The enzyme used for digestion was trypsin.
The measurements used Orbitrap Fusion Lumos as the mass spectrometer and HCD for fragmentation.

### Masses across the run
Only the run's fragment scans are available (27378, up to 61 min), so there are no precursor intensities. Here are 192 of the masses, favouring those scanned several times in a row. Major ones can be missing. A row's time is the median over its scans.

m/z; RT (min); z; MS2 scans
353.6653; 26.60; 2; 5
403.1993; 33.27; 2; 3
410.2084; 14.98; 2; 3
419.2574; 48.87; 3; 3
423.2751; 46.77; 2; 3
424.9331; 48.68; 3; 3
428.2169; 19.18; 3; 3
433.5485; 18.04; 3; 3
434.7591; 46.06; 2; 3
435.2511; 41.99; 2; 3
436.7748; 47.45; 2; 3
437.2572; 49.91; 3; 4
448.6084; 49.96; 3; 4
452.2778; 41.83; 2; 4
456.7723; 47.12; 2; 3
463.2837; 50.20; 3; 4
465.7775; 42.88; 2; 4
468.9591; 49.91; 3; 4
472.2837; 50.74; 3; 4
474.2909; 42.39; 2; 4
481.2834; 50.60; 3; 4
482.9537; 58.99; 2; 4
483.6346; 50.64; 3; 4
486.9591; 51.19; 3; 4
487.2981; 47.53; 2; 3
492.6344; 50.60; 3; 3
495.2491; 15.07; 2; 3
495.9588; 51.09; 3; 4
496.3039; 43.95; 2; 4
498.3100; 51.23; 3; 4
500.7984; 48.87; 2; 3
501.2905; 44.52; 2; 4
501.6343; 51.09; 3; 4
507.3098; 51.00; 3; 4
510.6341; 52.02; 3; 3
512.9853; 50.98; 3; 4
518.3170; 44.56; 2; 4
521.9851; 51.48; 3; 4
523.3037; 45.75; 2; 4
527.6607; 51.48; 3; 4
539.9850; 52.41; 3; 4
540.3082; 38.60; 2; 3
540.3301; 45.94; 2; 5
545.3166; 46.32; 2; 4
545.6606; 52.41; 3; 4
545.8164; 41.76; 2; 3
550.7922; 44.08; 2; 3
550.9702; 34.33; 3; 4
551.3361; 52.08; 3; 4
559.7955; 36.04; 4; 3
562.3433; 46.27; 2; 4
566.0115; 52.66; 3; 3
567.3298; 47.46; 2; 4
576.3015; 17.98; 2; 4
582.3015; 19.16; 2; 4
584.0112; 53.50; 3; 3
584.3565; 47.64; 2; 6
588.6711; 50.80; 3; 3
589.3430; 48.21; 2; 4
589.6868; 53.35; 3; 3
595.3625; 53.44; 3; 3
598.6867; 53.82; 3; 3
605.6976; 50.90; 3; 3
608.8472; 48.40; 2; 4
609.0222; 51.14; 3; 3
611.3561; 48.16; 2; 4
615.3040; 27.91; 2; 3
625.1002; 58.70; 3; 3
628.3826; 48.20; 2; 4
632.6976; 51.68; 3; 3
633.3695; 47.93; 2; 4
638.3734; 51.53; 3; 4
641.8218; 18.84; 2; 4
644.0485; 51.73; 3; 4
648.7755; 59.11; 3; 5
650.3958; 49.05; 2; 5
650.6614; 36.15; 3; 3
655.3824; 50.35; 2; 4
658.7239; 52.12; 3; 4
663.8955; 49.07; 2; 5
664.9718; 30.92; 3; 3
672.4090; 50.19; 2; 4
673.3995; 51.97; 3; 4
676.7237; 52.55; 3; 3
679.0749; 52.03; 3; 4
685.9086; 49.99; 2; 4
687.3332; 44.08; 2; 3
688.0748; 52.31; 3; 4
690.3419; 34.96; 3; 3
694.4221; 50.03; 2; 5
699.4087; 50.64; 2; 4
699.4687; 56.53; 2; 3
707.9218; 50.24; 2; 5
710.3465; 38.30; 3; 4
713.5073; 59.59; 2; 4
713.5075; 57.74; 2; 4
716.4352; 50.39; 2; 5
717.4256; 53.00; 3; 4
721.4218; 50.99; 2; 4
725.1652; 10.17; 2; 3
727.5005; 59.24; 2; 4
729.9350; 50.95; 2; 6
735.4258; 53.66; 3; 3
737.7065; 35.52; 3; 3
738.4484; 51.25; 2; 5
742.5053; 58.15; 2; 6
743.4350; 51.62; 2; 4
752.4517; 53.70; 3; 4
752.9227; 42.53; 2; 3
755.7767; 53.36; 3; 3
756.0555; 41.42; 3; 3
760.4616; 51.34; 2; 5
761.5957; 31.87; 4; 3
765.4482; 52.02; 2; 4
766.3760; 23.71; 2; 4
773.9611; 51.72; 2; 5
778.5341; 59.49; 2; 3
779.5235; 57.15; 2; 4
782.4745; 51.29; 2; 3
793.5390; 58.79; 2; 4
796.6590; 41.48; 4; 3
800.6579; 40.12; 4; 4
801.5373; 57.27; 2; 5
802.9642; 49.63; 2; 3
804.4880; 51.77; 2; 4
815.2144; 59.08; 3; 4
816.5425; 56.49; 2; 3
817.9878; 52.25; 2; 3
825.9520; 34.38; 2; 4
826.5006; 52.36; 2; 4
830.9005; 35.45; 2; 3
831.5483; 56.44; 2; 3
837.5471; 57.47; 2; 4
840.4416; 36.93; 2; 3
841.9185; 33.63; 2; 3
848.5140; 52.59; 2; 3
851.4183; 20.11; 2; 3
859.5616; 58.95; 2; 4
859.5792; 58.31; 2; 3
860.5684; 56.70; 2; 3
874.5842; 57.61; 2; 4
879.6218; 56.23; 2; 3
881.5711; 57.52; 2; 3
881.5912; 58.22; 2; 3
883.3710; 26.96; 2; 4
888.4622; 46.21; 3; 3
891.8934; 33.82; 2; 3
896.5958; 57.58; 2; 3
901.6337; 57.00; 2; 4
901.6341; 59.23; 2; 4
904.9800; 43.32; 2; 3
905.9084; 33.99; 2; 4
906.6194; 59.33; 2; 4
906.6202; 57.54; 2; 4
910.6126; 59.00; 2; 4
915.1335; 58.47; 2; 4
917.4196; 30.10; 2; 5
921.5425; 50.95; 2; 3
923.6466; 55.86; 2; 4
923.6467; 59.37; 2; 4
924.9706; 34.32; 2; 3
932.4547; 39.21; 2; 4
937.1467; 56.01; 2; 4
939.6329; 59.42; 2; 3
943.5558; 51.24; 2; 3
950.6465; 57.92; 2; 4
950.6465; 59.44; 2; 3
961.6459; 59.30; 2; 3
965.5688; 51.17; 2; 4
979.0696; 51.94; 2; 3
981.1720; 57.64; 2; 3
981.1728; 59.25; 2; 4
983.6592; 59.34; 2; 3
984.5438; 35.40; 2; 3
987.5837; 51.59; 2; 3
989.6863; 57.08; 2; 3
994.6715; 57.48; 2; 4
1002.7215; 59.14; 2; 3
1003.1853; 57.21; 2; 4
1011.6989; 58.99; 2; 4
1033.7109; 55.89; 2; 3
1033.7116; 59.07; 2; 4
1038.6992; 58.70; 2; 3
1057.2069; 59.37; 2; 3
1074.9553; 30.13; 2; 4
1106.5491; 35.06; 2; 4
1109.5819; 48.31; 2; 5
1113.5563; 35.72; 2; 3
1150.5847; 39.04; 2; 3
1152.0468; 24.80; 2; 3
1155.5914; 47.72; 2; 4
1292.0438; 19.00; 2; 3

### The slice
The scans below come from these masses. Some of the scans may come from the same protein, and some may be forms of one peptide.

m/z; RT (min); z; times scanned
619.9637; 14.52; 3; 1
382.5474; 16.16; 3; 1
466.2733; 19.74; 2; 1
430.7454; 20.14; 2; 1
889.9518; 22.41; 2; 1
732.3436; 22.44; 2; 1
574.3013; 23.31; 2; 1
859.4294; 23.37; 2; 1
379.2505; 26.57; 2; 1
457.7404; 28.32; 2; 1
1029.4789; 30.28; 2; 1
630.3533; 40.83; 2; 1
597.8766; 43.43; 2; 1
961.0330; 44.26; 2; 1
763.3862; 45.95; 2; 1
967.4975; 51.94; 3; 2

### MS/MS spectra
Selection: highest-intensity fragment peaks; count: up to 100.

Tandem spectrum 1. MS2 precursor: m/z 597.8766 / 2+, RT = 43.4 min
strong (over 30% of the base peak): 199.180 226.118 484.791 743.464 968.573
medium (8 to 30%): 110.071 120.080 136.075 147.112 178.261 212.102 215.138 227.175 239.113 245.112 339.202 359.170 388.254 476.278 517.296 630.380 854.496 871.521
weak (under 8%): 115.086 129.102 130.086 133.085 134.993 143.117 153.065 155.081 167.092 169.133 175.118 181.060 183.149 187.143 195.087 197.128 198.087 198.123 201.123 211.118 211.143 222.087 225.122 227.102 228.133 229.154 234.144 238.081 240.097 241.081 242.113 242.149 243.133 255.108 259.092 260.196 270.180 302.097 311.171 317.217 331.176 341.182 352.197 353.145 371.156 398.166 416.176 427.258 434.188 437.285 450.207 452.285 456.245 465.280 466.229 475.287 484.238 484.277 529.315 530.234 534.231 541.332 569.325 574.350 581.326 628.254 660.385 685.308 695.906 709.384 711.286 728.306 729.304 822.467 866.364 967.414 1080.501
Peptide: LLPQLIEAGLK
Assignment confidence: firm, 99%
Peak assignments: 484.79 -> y9++ | 743.46 -> y7 | 199.18 -> a2 | 968.57 -> y9 | 226.12 -> int. PQ | 871.52 -> y8 | 630.38 -> y6 | 476.28 -> y9-NH3++ | 339.20 -> int. LPQ | 227.18 -> b2 | 215.14 -> int. IE-CO | 388.25 -> y4 | 854.50 -> y8-NH3 | 517.30 -> y5 | 147.11 -> y1 | 198.12 -> int. PQ-CO | 129.10 -> y1-H2O | 427.26 -> y8-H2O++ | 452.29 -> b4 | 317.22 -> y3 | 581.33 -> int. PQLIE | 183.15 -> int. LP-CO | 130.09 -> y1-NH3 | 243.13 -> int. IE | 484.28 -> int. QLIE | 242.15 -> int. QL | 211.14 -> int. LP | 260.20 -> y2 | 225.12 -> int. IE-H2O | 541.33 -> y10++

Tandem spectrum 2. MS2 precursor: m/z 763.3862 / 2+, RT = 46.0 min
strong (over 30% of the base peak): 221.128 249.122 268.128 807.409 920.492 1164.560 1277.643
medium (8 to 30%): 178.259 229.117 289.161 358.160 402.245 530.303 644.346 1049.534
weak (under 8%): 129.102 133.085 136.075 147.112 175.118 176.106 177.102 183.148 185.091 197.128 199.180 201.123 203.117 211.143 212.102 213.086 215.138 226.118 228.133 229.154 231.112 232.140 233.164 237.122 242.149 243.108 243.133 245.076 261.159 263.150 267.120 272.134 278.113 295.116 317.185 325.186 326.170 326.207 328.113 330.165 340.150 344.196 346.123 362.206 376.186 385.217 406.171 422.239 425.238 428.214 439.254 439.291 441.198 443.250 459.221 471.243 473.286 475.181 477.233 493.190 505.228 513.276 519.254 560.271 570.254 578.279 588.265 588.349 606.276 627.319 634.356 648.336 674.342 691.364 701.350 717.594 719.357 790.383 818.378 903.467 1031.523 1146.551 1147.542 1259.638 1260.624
Peptide: TFLDEIYNQIGGR
Assignment confidence: firm, 99%
Peak assignments: 221.13 -> a2 | 807.41 -> y7 | 249.12 -> b2 | 1164.56 -> y10 | 920.49 -> y8 | 1277.64 -> y11 | 1049.53 -> y9 | 644.35 -> y6 | 289.16 -> y3 | 358.16 -> int. LDE | 402.25 -> y4 | 229.12 -> int. LD | 530.30 -> y5 | 477.23 -> b4 | 245.08 -> int. DE | 362.21 -> b3 | 588.27 -> b5-H2O | 606.28 -> b5 | 175.12 -> y1 | 232.14 -> y2 | 790.38 -> y7-NH3 | 1147.54 -> y10-NH3 | 136.08 -> Y immonium | 376.19 -> int. FLD | 1031.52 -> y9-H2O | 406.17 -> int. YNQ | 201.12 -> int. LD-CO | 233.16 -> int. FL-CO | 627.32 -> y6-NH3 | 513.28 -> y5-NH3 | 261.16 -> int. FL | 505.23 -> int. FLDE | 243.11 -> int. NQ | 215.14 -> int. EI-CO | 459.22 -> b4-H2O | 1260.62 -> y11-NH3 | 344.20 -> b3-H2O | 903.47 -> y8-NH3 | 578.28 -> a5 | 471.24 -> int. LDEI | 701.35 -> b6-H2O | 1146.55 -> y10-H2O | 519.25 -> int. IYNQ | 340.15 -> int. LDE-H2O | 691.36 -> a6 | 719.36 -> b6 | 1259.64 -> y11-H2O | 272.13 -> y3-NH3 | 242.15 -> int. QI | 243.13 -> int. EI | 231.11 -> b2-H2O | 278.11 -> int. YN | 385.22 -> y4-NH3 | 228.13 -> int. IGG

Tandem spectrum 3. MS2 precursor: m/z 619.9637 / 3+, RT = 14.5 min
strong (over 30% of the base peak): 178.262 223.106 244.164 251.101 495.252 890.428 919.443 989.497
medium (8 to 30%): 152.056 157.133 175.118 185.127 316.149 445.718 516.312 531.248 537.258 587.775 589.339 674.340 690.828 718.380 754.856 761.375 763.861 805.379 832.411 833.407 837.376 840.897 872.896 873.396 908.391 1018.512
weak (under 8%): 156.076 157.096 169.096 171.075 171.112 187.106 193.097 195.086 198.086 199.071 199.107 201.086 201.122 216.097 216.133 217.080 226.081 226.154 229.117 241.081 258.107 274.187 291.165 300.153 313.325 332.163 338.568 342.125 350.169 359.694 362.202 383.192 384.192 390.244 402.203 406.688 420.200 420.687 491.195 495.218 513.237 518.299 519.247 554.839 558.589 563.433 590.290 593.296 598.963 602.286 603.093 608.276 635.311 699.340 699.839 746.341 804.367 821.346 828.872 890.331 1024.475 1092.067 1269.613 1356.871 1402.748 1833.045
Peptide: LAM(+15.99)EQGGHVSASSQSQPK
Assignment confidence: firm, 99%
Peak assignments: 919.44 -> y9 | 244.16 -> y2 | 157.13 -> a2 | 1018.51 -> y10 | 805.38 -> y16-CH4SO++ | 837.38 -> y16++ | 873.40 -> y17++ iso1 | 761.38 -> y7 | 754.86 -> y15-H2O++ | 185.13 -> b2 | 872.90 -> y17++ | 763.86 -> y15++ | 690.83 -> y14-NH3++ | 832.41 -> y8 | 840.90 -> y17-CH4SO++ | 674.34 -> y6 | 699.84 -> y14++ iso1 | 635.31 -> y13++ | 226.15 -> y2-H2O | 1269.61 -> y13 | 332.16 -> b3 | 828.87 -> y16-NH3++ | 699.34 -> y14++ | 420.69 -> b8++ | 558.59 -> y16+++
Further peaks fit a co-eluting peptide: HEVEKSEISENTDASGK (3+), giving 291.17 -> y3 | 362.20 -> y4 | 495.22 -> b4 | 908.39 -> y9

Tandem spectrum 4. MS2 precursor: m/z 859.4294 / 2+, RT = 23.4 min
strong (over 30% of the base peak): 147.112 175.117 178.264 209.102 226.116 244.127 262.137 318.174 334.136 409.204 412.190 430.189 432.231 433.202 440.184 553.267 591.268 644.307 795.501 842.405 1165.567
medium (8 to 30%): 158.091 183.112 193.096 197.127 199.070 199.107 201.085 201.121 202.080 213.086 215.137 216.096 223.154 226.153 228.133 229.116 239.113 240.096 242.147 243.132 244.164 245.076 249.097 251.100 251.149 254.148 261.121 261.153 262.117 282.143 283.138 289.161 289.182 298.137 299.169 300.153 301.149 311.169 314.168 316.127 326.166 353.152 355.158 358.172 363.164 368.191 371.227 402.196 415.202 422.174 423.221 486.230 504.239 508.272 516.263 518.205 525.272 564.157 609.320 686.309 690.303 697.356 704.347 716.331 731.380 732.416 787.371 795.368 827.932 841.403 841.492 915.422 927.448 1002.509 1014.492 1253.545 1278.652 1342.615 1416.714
Peptide: SSQHIYAQVISADGNK
Assignment confidence: firm, 98%
Peak assignments: 440.18 -> b4 | 412.19 -> a4 | 1165.57 -> y11 | 553.27 -> b5 | 433.20 -> y4 | 591.27 -> y6 | 147.11 -> y1 | 318.17 -> y3 | 244.13 -> y2-NH3 | 915.42 -> b8 | 716.33 -> b6 | 704.35 -> y7 | 504.24 -> y5 | 363.16 -> int. YAQ | 1014.49 -> b9 | 1278.65 -> y12 | 525.27 -> a5 | 1002.51 -> y10 | 299.17 -> int. AQV | 787.37 -> b7 | 353.15 -> int. SQH | 422.17 -> b4-H2O | 261.15 -> y2 | 301.15 -> y3-NH3 | 486.23 -> y5-H2O | 371.23 -> int. VISA

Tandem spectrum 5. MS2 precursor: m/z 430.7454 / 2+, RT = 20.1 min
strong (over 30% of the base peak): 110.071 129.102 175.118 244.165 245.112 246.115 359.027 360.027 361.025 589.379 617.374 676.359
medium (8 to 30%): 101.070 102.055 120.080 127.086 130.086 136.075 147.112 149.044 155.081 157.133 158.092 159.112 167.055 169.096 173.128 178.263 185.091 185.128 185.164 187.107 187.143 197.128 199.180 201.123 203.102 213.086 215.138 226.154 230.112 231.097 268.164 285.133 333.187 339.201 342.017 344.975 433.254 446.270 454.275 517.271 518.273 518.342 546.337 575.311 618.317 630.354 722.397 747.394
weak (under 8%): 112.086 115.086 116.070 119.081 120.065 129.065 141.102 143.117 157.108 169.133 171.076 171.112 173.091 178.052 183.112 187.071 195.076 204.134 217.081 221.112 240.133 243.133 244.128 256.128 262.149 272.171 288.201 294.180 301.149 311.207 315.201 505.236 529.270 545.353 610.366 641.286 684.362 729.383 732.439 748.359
Peptide: LATEIASR
Assignment confidence: good, 90%
Peak assignments: 175.12 -> y1 | 676.36 -> y6 | 157.13 -> a2 | 446.27 -> y4 | 185.13 -> b2 | 747.39 -> y7 | 575.31 -> y5 | 268.16 -> b3-H2O | 333.19 -> y3 | 102.06 -> E immonium | 158.09 -> y1-NH3 | 262.15 -> y2 | 729.38 -> y7-H2O | 112.09 -> R-NH3 immonium | 157.11 -> y1-H2O

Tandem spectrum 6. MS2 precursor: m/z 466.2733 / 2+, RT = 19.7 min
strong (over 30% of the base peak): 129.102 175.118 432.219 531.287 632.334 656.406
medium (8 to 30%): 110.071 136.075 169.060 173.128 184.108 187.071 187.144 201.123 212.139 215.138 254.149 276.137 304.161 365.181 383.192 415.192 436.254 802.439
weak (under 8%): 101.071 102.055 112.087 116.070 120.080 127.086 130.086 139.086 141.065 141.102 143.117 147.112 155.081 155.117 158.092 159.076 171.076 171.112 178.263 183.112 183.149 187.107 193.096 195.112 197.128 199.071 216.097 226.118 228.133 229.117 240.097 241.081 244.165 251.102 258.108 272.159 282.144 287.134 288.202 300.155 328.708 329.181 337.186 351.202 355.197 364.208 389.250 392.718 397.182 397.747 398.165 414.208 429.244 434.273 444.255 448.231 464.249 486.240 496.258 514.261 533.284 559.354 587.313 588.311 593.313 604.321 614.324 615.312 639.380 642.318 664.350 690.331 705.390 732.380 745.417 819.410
Peptide: M(+15.99)KPGITLR
Assignment confidence: firm, 98%
Peak assignments: 656.41 -> y6 | 175.12 -> y1 | 212.14 -> b2-CH4SO | 276.14 -> b2 | 158.09 -> y1-NH3 | 559.35 -> y5 | 434.27 -> p-CH4SO++ | 328.71 -> y6++ | 639.38 -> y6-NH3 | 389.25 -> y3 | 288.20 -> y2 | 112.09 -> R-NH3 immonium
Further peaks fit a co-eluting peptide: EGLTVQER (2+), giving 187.07 -> b2 | 300.16 -> b3 | 304.16 -> y2 | 432.22 -> y3 | 531.29 -> y4 | 632.33 -> y5 | 745.42 -> y6 | 802.44 -> y7

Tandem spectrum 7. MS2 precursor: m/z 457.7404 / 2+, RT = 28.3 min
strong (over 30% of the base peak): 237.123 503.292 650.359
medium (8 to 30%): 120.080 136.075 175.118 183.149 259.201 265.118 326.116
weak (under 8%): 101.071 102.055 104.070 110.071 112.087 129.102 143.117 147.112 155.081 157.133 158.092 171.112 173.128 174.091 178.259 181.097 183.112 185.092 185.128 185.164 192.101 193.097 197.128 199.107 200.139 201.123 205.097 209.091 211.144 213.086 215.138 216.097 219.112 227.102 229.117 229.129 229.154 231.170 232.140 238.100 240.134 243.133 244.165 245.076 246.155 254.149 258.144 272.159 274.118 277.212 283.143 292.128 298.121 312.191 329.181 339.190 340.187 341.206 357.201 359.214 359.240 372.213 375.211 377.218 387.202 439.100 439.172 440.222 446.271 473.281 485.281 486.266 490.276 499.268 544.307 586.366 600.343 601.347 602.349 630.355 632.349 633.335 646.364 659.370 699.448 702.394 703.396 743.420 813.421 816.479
Peptide: TYFGSLAR
Assignment confidence: firm, 99%
Peak assignments: 237.12 -> a2 | 650.36 -> y6 | 503.29 -> y5 | 136.08 -> Y immonium | 175.12 -> y1 | 120.08 -> F immonium | 265.12 -> b2 | 446.27 -> y4 | 633.34 -> y6-NH3 | 246.16 -> y2 | 813.42 -> y7 | 292.13 -> int. FGS | 229.13 -> y2-NH3 | 158.09 -> y1-NH3 | 240.13 -> int. GSL-H2O | 201.12 -> int. SL | 632.35 -> y6-H2O | 329.18 -> int. GSLA | 486.27 -> y5-NH3 | 173.13 -> int. SL-CO | 205.10 -> int. FG | 485.28 -> y5-H2O | 254.15 -> int. SLA-H2O | 274.12 -> int. FGS-H2O | 359.24 -> y3 | 183.11 -> int. SL-H2O | 157.13 -> int. LA-CO | 258.14 -> int. GSL | 272.16 -> int. SLA | 185.13 -> int. LA | 112.09 -> R-NH3 immonium

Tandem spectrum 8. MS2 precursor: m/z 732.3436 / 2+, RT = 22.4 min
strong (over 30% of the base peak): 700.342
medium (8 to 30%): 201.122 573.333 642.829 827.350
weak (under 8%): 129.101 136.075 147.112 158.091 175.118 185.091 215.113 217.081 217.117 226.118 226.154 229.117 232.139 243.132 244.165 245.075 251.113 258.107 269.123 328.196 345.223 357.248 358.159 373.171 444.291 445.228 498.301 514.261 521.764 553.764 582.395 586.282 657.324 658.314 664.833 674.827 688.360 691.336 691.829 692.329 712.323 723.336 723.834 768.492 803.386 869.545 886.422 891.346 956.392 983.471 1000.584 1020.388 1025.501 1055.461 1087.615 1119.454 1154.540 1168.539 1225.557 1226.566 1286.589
Peptide: DIERM(+15.99)DDEVLGR
Assignment confidence: firm, 99%
Peak assignments: 700.34 -> p-CH4SO++ | 642.83 -> y11-CH4SO++ | 573.33 -> y5 | 201.12 -> a2 | 827.35 -> b7-CH4SO | 175.12 -> y1 | 688.36 -> y6 | 886.42 -> y8-CH4SO | 444.29 -> y4 | 956.39 -> b8-CH4SO | 712.32 -> b6-CH4SO | 1055.46 -> b9-CH4SO | 521.76 -> y9-CH4SO++ | 229.12 -> b2 | 803.39 -> y7 | 674.83 -> y11++ | 723.83 -> p-H2O++ iso1 | 215.11 -> y2-NH3 | 232.14 -> y2 | 328.20 -> y3-NH3 | 158.09 -> y1-NH3 | 891.35 -> b7 | 1119.45 -> b9 | 1020.39 -> b8 | 723.34 -> p-H2O++ | 345.22 -> y3 | 514.26 -> b4 | 1168.54 -> b10-CH4SO | 358.16 -> b3 | 553.76 -> y9++ | 1226.57 -> b11-CH4SO iso1 | 1225.56 -> b11-CH4SO

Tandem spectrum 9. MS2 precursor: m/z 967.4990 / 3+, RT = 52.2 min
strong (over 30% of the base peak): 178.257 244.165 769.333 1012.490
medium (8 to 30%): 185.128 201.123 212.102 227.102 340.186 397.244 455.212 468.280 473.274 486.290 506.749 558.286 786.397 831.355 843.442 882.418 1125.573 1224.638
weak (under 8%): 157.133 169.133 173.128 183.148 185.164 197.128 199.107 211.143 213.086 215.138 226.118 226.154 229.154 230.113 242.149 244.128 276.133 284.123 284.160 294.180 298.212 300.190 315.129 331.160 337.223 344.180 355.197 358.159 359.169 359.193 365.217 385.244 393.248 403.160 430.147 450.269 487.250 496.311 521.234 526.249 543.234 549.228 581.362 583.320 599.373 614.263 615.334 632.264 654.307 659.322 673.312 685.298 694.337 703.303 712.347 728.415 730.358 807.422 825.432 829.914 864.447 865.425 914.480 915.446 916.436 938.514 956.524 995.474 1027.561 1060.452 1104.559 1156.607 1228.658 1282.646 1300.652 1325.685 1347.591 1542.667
Peptide: LAISTLEDLAEGSFQTVIPEIDAQDPK
Assignment confidence: firm, 99%
Peak assignments: 1012.49 -> y9 | 244.17 -> y2 | 1125.57 -> y10 | 227.10 -> int. PE | 843.44 -> b8 | 506.75 -> y9++ | 185.13 -> b2 | 340.19 -> int. IPE | 786.40 -> y7 | 558.29 -> y5 | 212.10 -> int. QT-H2O | 1224.64 -> y11 | 455.21 -> int. PEID | 201.12 -> int. IS | 486.29 -> b5 | 468.28 -> b5-H2O | 673.31 -> y6 | 276.13 -> int. FQ | 298.21 -> b3 | 956.52 -> b9 | 1325.69 -> y12 | 526.25 -> int. PEIDA | 173.13 -> int. IS-CO | 230.11 -> int. QT | 915.45 -> y8 | 654.31 -> int. PEIDAQ | 825.43 -> b8-H2O | 1027.56 -> b10 | 197.13 -> int. TL-H2O | 244.13 -> y4++ | 199.11 -> int. PE-CO | 1282.65 -> b13-H2O | 359.19 -> y3 | 1156.61 -> b11 | 226.15 -> y2-H2O | 157.13 -> a2 | 344.18 -> int. TLE | 599.37 -> b6 | 581.36 -> b6-H2O | 938.51 -> b9-H2O | 211.14 -> int. IP | 358.16 -> int. LED | 728.42 -> b7 | 315.13 -> int. DAQ | 385.24 -> b4 | 215.14 -> int. TL | 183.15 -> int. IP-CO | 487.25 -> y4 | 213.09 -> int. DP | 1300.65 -> b13

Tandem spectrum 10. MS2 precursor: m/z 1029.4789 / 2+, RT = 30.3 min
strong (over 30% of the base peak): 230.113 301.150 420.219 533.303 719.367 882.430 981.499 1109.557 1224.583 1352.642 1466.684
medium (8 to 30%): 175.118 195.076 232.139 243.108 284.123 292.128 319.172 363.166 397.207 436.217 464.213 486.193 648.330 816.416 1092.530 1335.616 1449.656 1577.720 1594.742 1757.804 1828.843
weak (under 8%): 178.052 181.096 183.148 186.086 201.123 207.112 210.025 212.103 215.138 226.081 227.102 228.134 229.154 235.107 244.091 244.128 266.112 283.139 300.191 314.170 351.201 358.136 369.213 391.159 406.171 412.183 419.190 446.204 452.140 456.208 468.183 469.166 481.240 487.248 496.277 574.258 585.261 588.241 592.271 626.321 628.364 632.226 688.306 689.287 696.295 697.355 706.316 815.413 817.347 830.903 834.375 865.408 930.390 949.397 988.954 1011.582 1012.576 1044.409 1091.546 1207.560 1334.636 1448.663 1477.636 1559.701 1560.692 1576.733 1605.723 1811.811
Peptide: TQAYQNQDQVYADLTSGR
Assignment confidence: firm, 99%
Peak assignments: 882.43 -> y8 | 230.11 -> b2 | 1466.68 -> y13 | 533.30 -> y5 | 301.15 -> b3 | 1224.58 -> y11 | 719.37 -> y7 | 1109.56 -> y10 | 1352.64 -> y12 | 981.50 -> y9 | 420.22 -> y4 | 648.33 -> y6 | 1594.74 -> y14 | 1577.72 -> y14-NH3 | 1757.80 -> y15 | 319.17 -> y3 | 1828.84 -> y16 | 1092.53 -> y10-NH3 | 175.12 -> y1 | 1449.66 -> y13-NH3 | 284.12 -> b3-NH3 | 1335.62 -> y12-NH3 | 292.13 -> int. YQ | 464.21 -> b4 | 232.14 -> y2 | 436.22 -> a4 | 363.17 -> int. QAY | 243.11 -> int. QN | 486.19 -> int. QNQD | 1576.73 -> y14-H2O | 689.29 -> b6-NH3 | 1091.55 -> y10-H2O | 1334.64 -> y12-H2O | 283.14 -> b3-H2O | 207.11 -> int. AY-CO | 358.14 -> int. NQD | 706.32 -> b6 | 949.40 -> b8 | 1207.56 -> y11-NH3 | 1811.81 -> y16-NH3 | 592.27 -> b5 | 235.11 -> int. AY | 244.09 -> int. QD | 406.17 -> int. YQN | 212.10 -> b2-H2O | 446.20 -> b4-H2O | 228.13 -> int. QV | 574.26 -> b5-H2O | 688.31 -> b6-H2O | 865.41 -> y8-NH3 | 215.14 -> int. LT | 1448.66 -> y13-H2O | 834.38 -> b7 | 817.35 -> b7-NH3

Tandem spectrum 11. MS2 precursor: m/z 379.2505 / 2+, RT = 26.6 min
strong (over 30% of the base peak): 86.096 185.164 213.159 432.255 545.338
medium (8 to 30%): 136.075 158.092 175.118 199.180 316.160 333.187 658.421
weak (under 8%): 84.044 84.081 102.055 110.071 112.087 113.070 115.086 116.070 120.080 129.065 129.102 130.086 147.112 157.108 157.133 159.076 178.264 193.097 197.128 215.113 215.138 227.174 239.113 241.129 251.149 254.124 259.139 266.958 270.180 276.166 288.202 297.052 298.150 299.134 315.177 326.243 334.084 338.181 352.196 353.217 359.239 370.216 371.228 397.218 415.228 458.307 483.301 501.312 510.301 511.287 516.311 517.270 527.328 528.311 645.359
Peptide: VLLVGTR
Assignment confidence: good, 95%
Peak assignments: 545.34 -> y5 | 185.16 -> a2 | 432.26 -> y4 | 213.16 -> b2 | 86.10 -> L/I immonium | 333.19 -> y3 | 175.12 -> y1 | 658.42 -> y6 | 316.16 -> y3-NH3 | 158.09 -> y1-NH3 | 199.18 -> int. LL-CO | 415.23 -> y4-NH3 | 528.31 -> y5-NH3 | 259.14 -> y2-NH3 | 227.17 -> int. LL | 276.17 -> y2 | 159.08 -> int. GT | 326.24 -> b3 | 112.09 -> R-NH3 immonium | 270.18 -> int. LVG | 527.33 -> y5-H2O | 371.23 -> int. LVGT | 157.11 -> y1-H2O | 315.18 -> y3-H2O

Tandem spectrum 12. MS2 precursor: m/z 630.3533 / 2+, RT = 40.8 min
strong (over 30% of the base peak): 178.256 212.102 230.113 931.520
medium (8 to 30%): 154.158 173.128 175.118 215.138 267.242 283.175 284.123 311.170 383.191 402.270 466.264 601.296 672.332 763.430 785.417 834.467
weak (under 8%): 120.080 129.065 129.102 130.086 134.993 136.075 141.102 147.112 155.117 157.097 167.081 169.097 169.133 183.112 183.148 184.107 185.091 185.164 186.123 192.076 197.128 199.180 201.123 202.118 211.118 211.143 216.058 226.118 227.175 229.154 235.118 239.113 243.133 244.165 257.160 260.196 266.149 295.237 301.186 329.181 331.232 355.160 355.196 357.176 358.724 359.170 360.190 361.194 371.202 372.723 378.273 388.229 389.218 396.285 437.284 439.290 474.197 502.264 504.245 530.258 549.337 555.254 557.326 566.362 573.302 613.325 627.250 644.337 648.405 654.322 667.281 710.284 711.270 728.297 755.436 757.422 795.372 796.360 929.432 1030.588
Peptide: GATVPADVFAAIK
Assignment confidence: firm, 99%
Peak assignments: 931.52 -> y9 | 212.10 -> b3-H2O | 230.11 -> b3 | 311.17 -> b4-H2O | 466.26 -> y9++ | 284.12 -> int. PAD | 763.43 -> y7 | 383.19 -> int. VPAD | 834.47 -> y8 | 601.30 -> int. PADVFA | 173.13 -> int. TV-CO | 402.27 -> y4 | 120.08 -> F immonium | 549.34 -> y5 | 129.10 -> y1-H2O | 301.19 -> a4 | 530.26 -> int. PADVF | 147.11 -> y1 | 169.10 -> int. PA | 201.12 -> int. TV | 648.41 -> y6 | 183.11 -> int. TV-H2O | 141.10 -> int. PA-CO | 329.18 -> b4 | 169.13 -> int. VP-CO | 1030.59 -> y10 | 202.12 -> a3 | 130.09 -> y1-NH3 | 389.22 -> int. VFAA | 331.23 -> y3 | 197.13 -> int. VP | 129.07 -> b2 | 260.20 -> y2

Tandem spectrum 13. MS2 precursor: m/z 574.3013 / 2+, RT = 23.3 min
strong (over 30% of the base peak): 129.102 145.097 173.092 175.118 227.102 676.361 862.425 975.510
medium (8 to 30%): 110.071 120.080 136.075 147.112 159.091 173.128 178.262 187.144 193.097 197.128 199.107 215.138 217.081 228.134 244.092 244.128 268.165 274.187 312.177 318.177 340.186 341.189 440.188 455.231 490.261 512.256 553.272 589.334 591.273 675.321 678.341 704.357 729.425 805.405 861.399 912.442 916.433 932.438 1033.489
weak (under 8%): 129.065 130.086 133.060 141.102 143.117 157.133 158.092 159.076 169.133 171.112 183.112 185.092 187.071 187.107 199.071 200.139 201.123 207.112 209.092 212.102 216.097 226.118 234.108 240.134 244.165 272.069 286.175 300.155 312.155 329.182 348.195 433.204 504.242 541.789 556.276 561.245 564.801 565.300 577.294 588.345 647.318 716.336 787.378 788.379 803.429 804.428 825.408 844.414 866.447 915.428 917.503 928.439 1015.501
Peptide: TALGESVSEVR
Assignment confidence: firm, 99%
Peak assignments: 862.43 -> y8 | 173.09 -> b2 | 975.51 -> y9 | 145.10 -> a2 | 676.36 -> y6 | 175.12 -> y1 | 805.41 -> y7 | 490.26 -> y4 | 274.19 -> y2 | 589.33 -> y5 | 268.17 -> b3-H2O | 286.18 -> b3 | 788.38 -> y7-NH3 | 158.09 -> y1-NH3 | 565.30 -> p-H2O++ | 844.41 -> y8-H2O | 300.16 -> int. LGE

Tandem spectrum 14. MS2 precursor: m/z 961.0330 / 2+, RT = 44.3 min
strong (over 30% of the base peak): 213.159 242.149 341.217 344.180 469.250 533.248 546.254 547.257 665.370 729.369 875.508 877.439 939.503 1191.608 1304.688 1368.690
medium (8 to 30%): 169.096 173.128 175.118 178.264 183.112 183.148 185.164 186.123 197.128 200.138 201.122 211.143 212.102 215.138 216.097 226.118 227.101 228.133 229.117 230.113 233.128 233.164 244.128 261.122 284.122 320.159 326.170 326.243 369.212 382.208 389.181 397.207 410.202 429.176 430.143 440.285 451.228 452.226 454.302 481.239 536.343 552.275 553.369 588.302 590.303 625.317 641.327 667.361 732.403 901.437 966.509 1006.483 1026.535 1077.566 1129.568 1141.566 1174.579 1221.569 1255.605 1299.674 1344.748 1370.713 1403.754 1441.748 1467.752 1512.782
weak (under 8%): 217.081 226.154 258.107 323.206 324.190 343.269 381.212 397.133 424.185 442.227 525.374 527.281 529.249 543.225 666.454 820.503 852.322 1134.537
Peptide: LVLQVLNDSPLPVPNM(+15.99)R
Assignment confidence: firm, 99%
Peak assignments: 533.25 -> y4 | 469.25 -> y4-CH4SO | 729.37 -> y6 | 1304.69 -> y12-CH4SO | 213.16 -> b2 | 665.37 -> y6-CH4SO | 341.22 -> int. VLQ | 875.51 -> y8-CH4SO | 939.50 -> y8 | 1368.69 -> y12 | 1191.61 -> y11-CH4SO | 185.16 -> a2 | 1255.61 -> y11 | 175.12 -> y1 | 454.30 -> b4 | 1026.54 -> y9 | 553.37 -> b5 | 1403.75 -> y13-CH4SO | 440.29 -> int. VLQV | 1077.57 -> y10-CH4SO | 326.24 -> b3 | 1141.57 -> y10 | 1467.75 -> y13 | 536.34 -> b5-NH3 | 525.37 -> a5 | 666.45 -> b6 | 442.23 -> int. VLND

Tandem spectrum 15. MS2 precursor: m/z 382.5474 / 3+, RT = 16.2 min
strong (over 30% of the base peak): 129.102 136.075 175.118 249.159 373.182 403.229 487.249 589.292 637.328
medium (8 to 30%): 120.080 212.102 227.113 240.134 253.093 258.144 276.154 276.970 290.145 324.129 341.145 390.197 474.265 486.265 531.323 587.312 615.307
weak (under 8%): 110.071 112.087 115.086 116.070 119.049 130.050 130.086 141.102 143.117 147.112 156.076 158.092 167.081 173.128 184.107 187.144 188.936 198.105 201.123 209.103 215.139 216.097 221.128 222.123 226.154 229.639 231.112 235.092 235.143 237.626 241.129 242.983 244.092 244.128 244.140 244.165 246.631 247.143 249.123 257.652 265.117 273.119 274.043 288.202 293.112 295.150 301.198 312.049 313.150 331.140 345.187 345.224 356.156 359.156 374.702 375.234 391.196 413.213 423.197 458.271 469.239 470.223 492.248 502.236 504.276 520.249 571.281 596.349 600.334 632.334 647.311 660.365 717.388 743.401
Peptide: TRDLEKLDR
Assignment confidence: firm, 99%
Peak assignments: 175.12 -> y1 | 373.18 -> b3 | 403.23 -> y3 | 486.27 -> b4 | 290.15 -> y2 | 615.31 -> b5 | 531.32 -> y4 | 587.31 -> a5 | 345.19 -> a3 | 158.09 -> y1-NH3 | 458.27 -> a4 | 241.13 -> b2-NH3 | 356.16 -> b3-NH3 | 257.65 -> y4-NH3++ | 273.12 -> y2-NH3 | 469.24 -> b4-NH3 | 660.37 -> y5 | 743.40 -> b6 | 112.09 -> R-NH3 immonium

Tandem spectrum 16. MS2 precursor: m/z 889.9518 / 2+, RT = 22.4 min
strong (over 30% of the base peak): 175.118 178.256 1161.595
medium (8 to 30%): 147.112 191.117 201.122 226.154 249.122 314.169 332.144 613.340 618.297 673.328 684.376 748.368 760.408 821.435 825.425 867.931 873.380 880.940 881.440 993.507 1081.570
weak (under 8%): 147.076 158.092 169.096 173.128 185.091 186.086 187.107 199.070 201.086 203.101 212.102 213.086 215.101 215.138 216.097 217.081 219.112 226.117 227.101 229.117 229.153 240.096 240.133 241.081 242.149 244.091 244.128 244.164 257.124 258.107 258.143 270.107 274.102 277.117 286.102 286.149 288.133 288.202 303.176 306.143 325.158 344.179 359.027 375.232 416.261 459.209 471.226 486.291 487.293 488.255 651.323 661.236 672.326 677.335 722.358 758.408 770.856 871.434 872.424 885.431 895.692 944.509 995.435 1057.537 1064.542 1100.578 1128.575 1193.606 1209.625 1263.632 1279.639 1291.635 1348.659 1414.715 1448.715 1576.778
Peptide: EFANRPAGTLAYGQQR
Assignment confidence: firm, 99%
Peak assignments: 1161.60 -> y11 | 175.12 -> y1 | 881.44 -> p-NH3++ | 880.94 -> p-H2O++ | 825.43 -> y15++ | 618.30 -> b5 | 249.12 -> a2 | 993.51 -> y9 | 1128.58 -> b11 | 1291.64 -> b12 | 286.15 -> y2-NH3 | 226.12 -> int. PAG | 1100.58 -> a11 | 1348.66 -> b13 | 277.12 -> b2 | 1064.54 -> y10 | 158.09 -> y1-NH3 | 1414.72 -> y13-NH3 | 722.36 -> y6 | 488.26 -> y4 | 651.32 -> y5 | 303.18 -> y2 | 471.23 -> y4-NH3 | 1057.54 -> b10

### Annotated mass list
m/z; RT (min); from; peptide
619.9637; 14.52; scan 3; LAM(+15.99)EQGGHVSASSQSQPK
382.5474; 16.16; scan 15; TRDLEKLDR
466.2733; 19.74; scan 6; M(+15.99)KPGITLR
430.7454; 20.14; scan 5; LATEIASR
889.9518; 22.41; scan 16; EFANRPAGTLAYGQQR
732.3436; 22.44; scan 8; DIERM(+15.99)DDEVLGR
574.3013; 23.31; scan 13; TALGESVSEVR
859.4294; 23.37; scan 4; SSQHIYAQVISADGNK
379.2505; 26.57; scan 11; VLLVGTR
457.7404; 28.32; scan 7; TYFGSLAR
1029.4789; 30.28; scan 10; TQAYQNQDQVYADLTSGR
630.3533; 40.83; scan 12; GATVPADVFAAIK
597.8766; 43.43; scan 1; LLPQLIEAGLK
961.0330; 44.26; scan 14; LVLQVLNDSPLPVPNM(+15.99)R
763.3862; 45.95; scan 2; TFLDEIYNQIGGR
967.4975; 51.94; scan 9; LAISTLEDLAEGSFQTVIPEIDAQDPK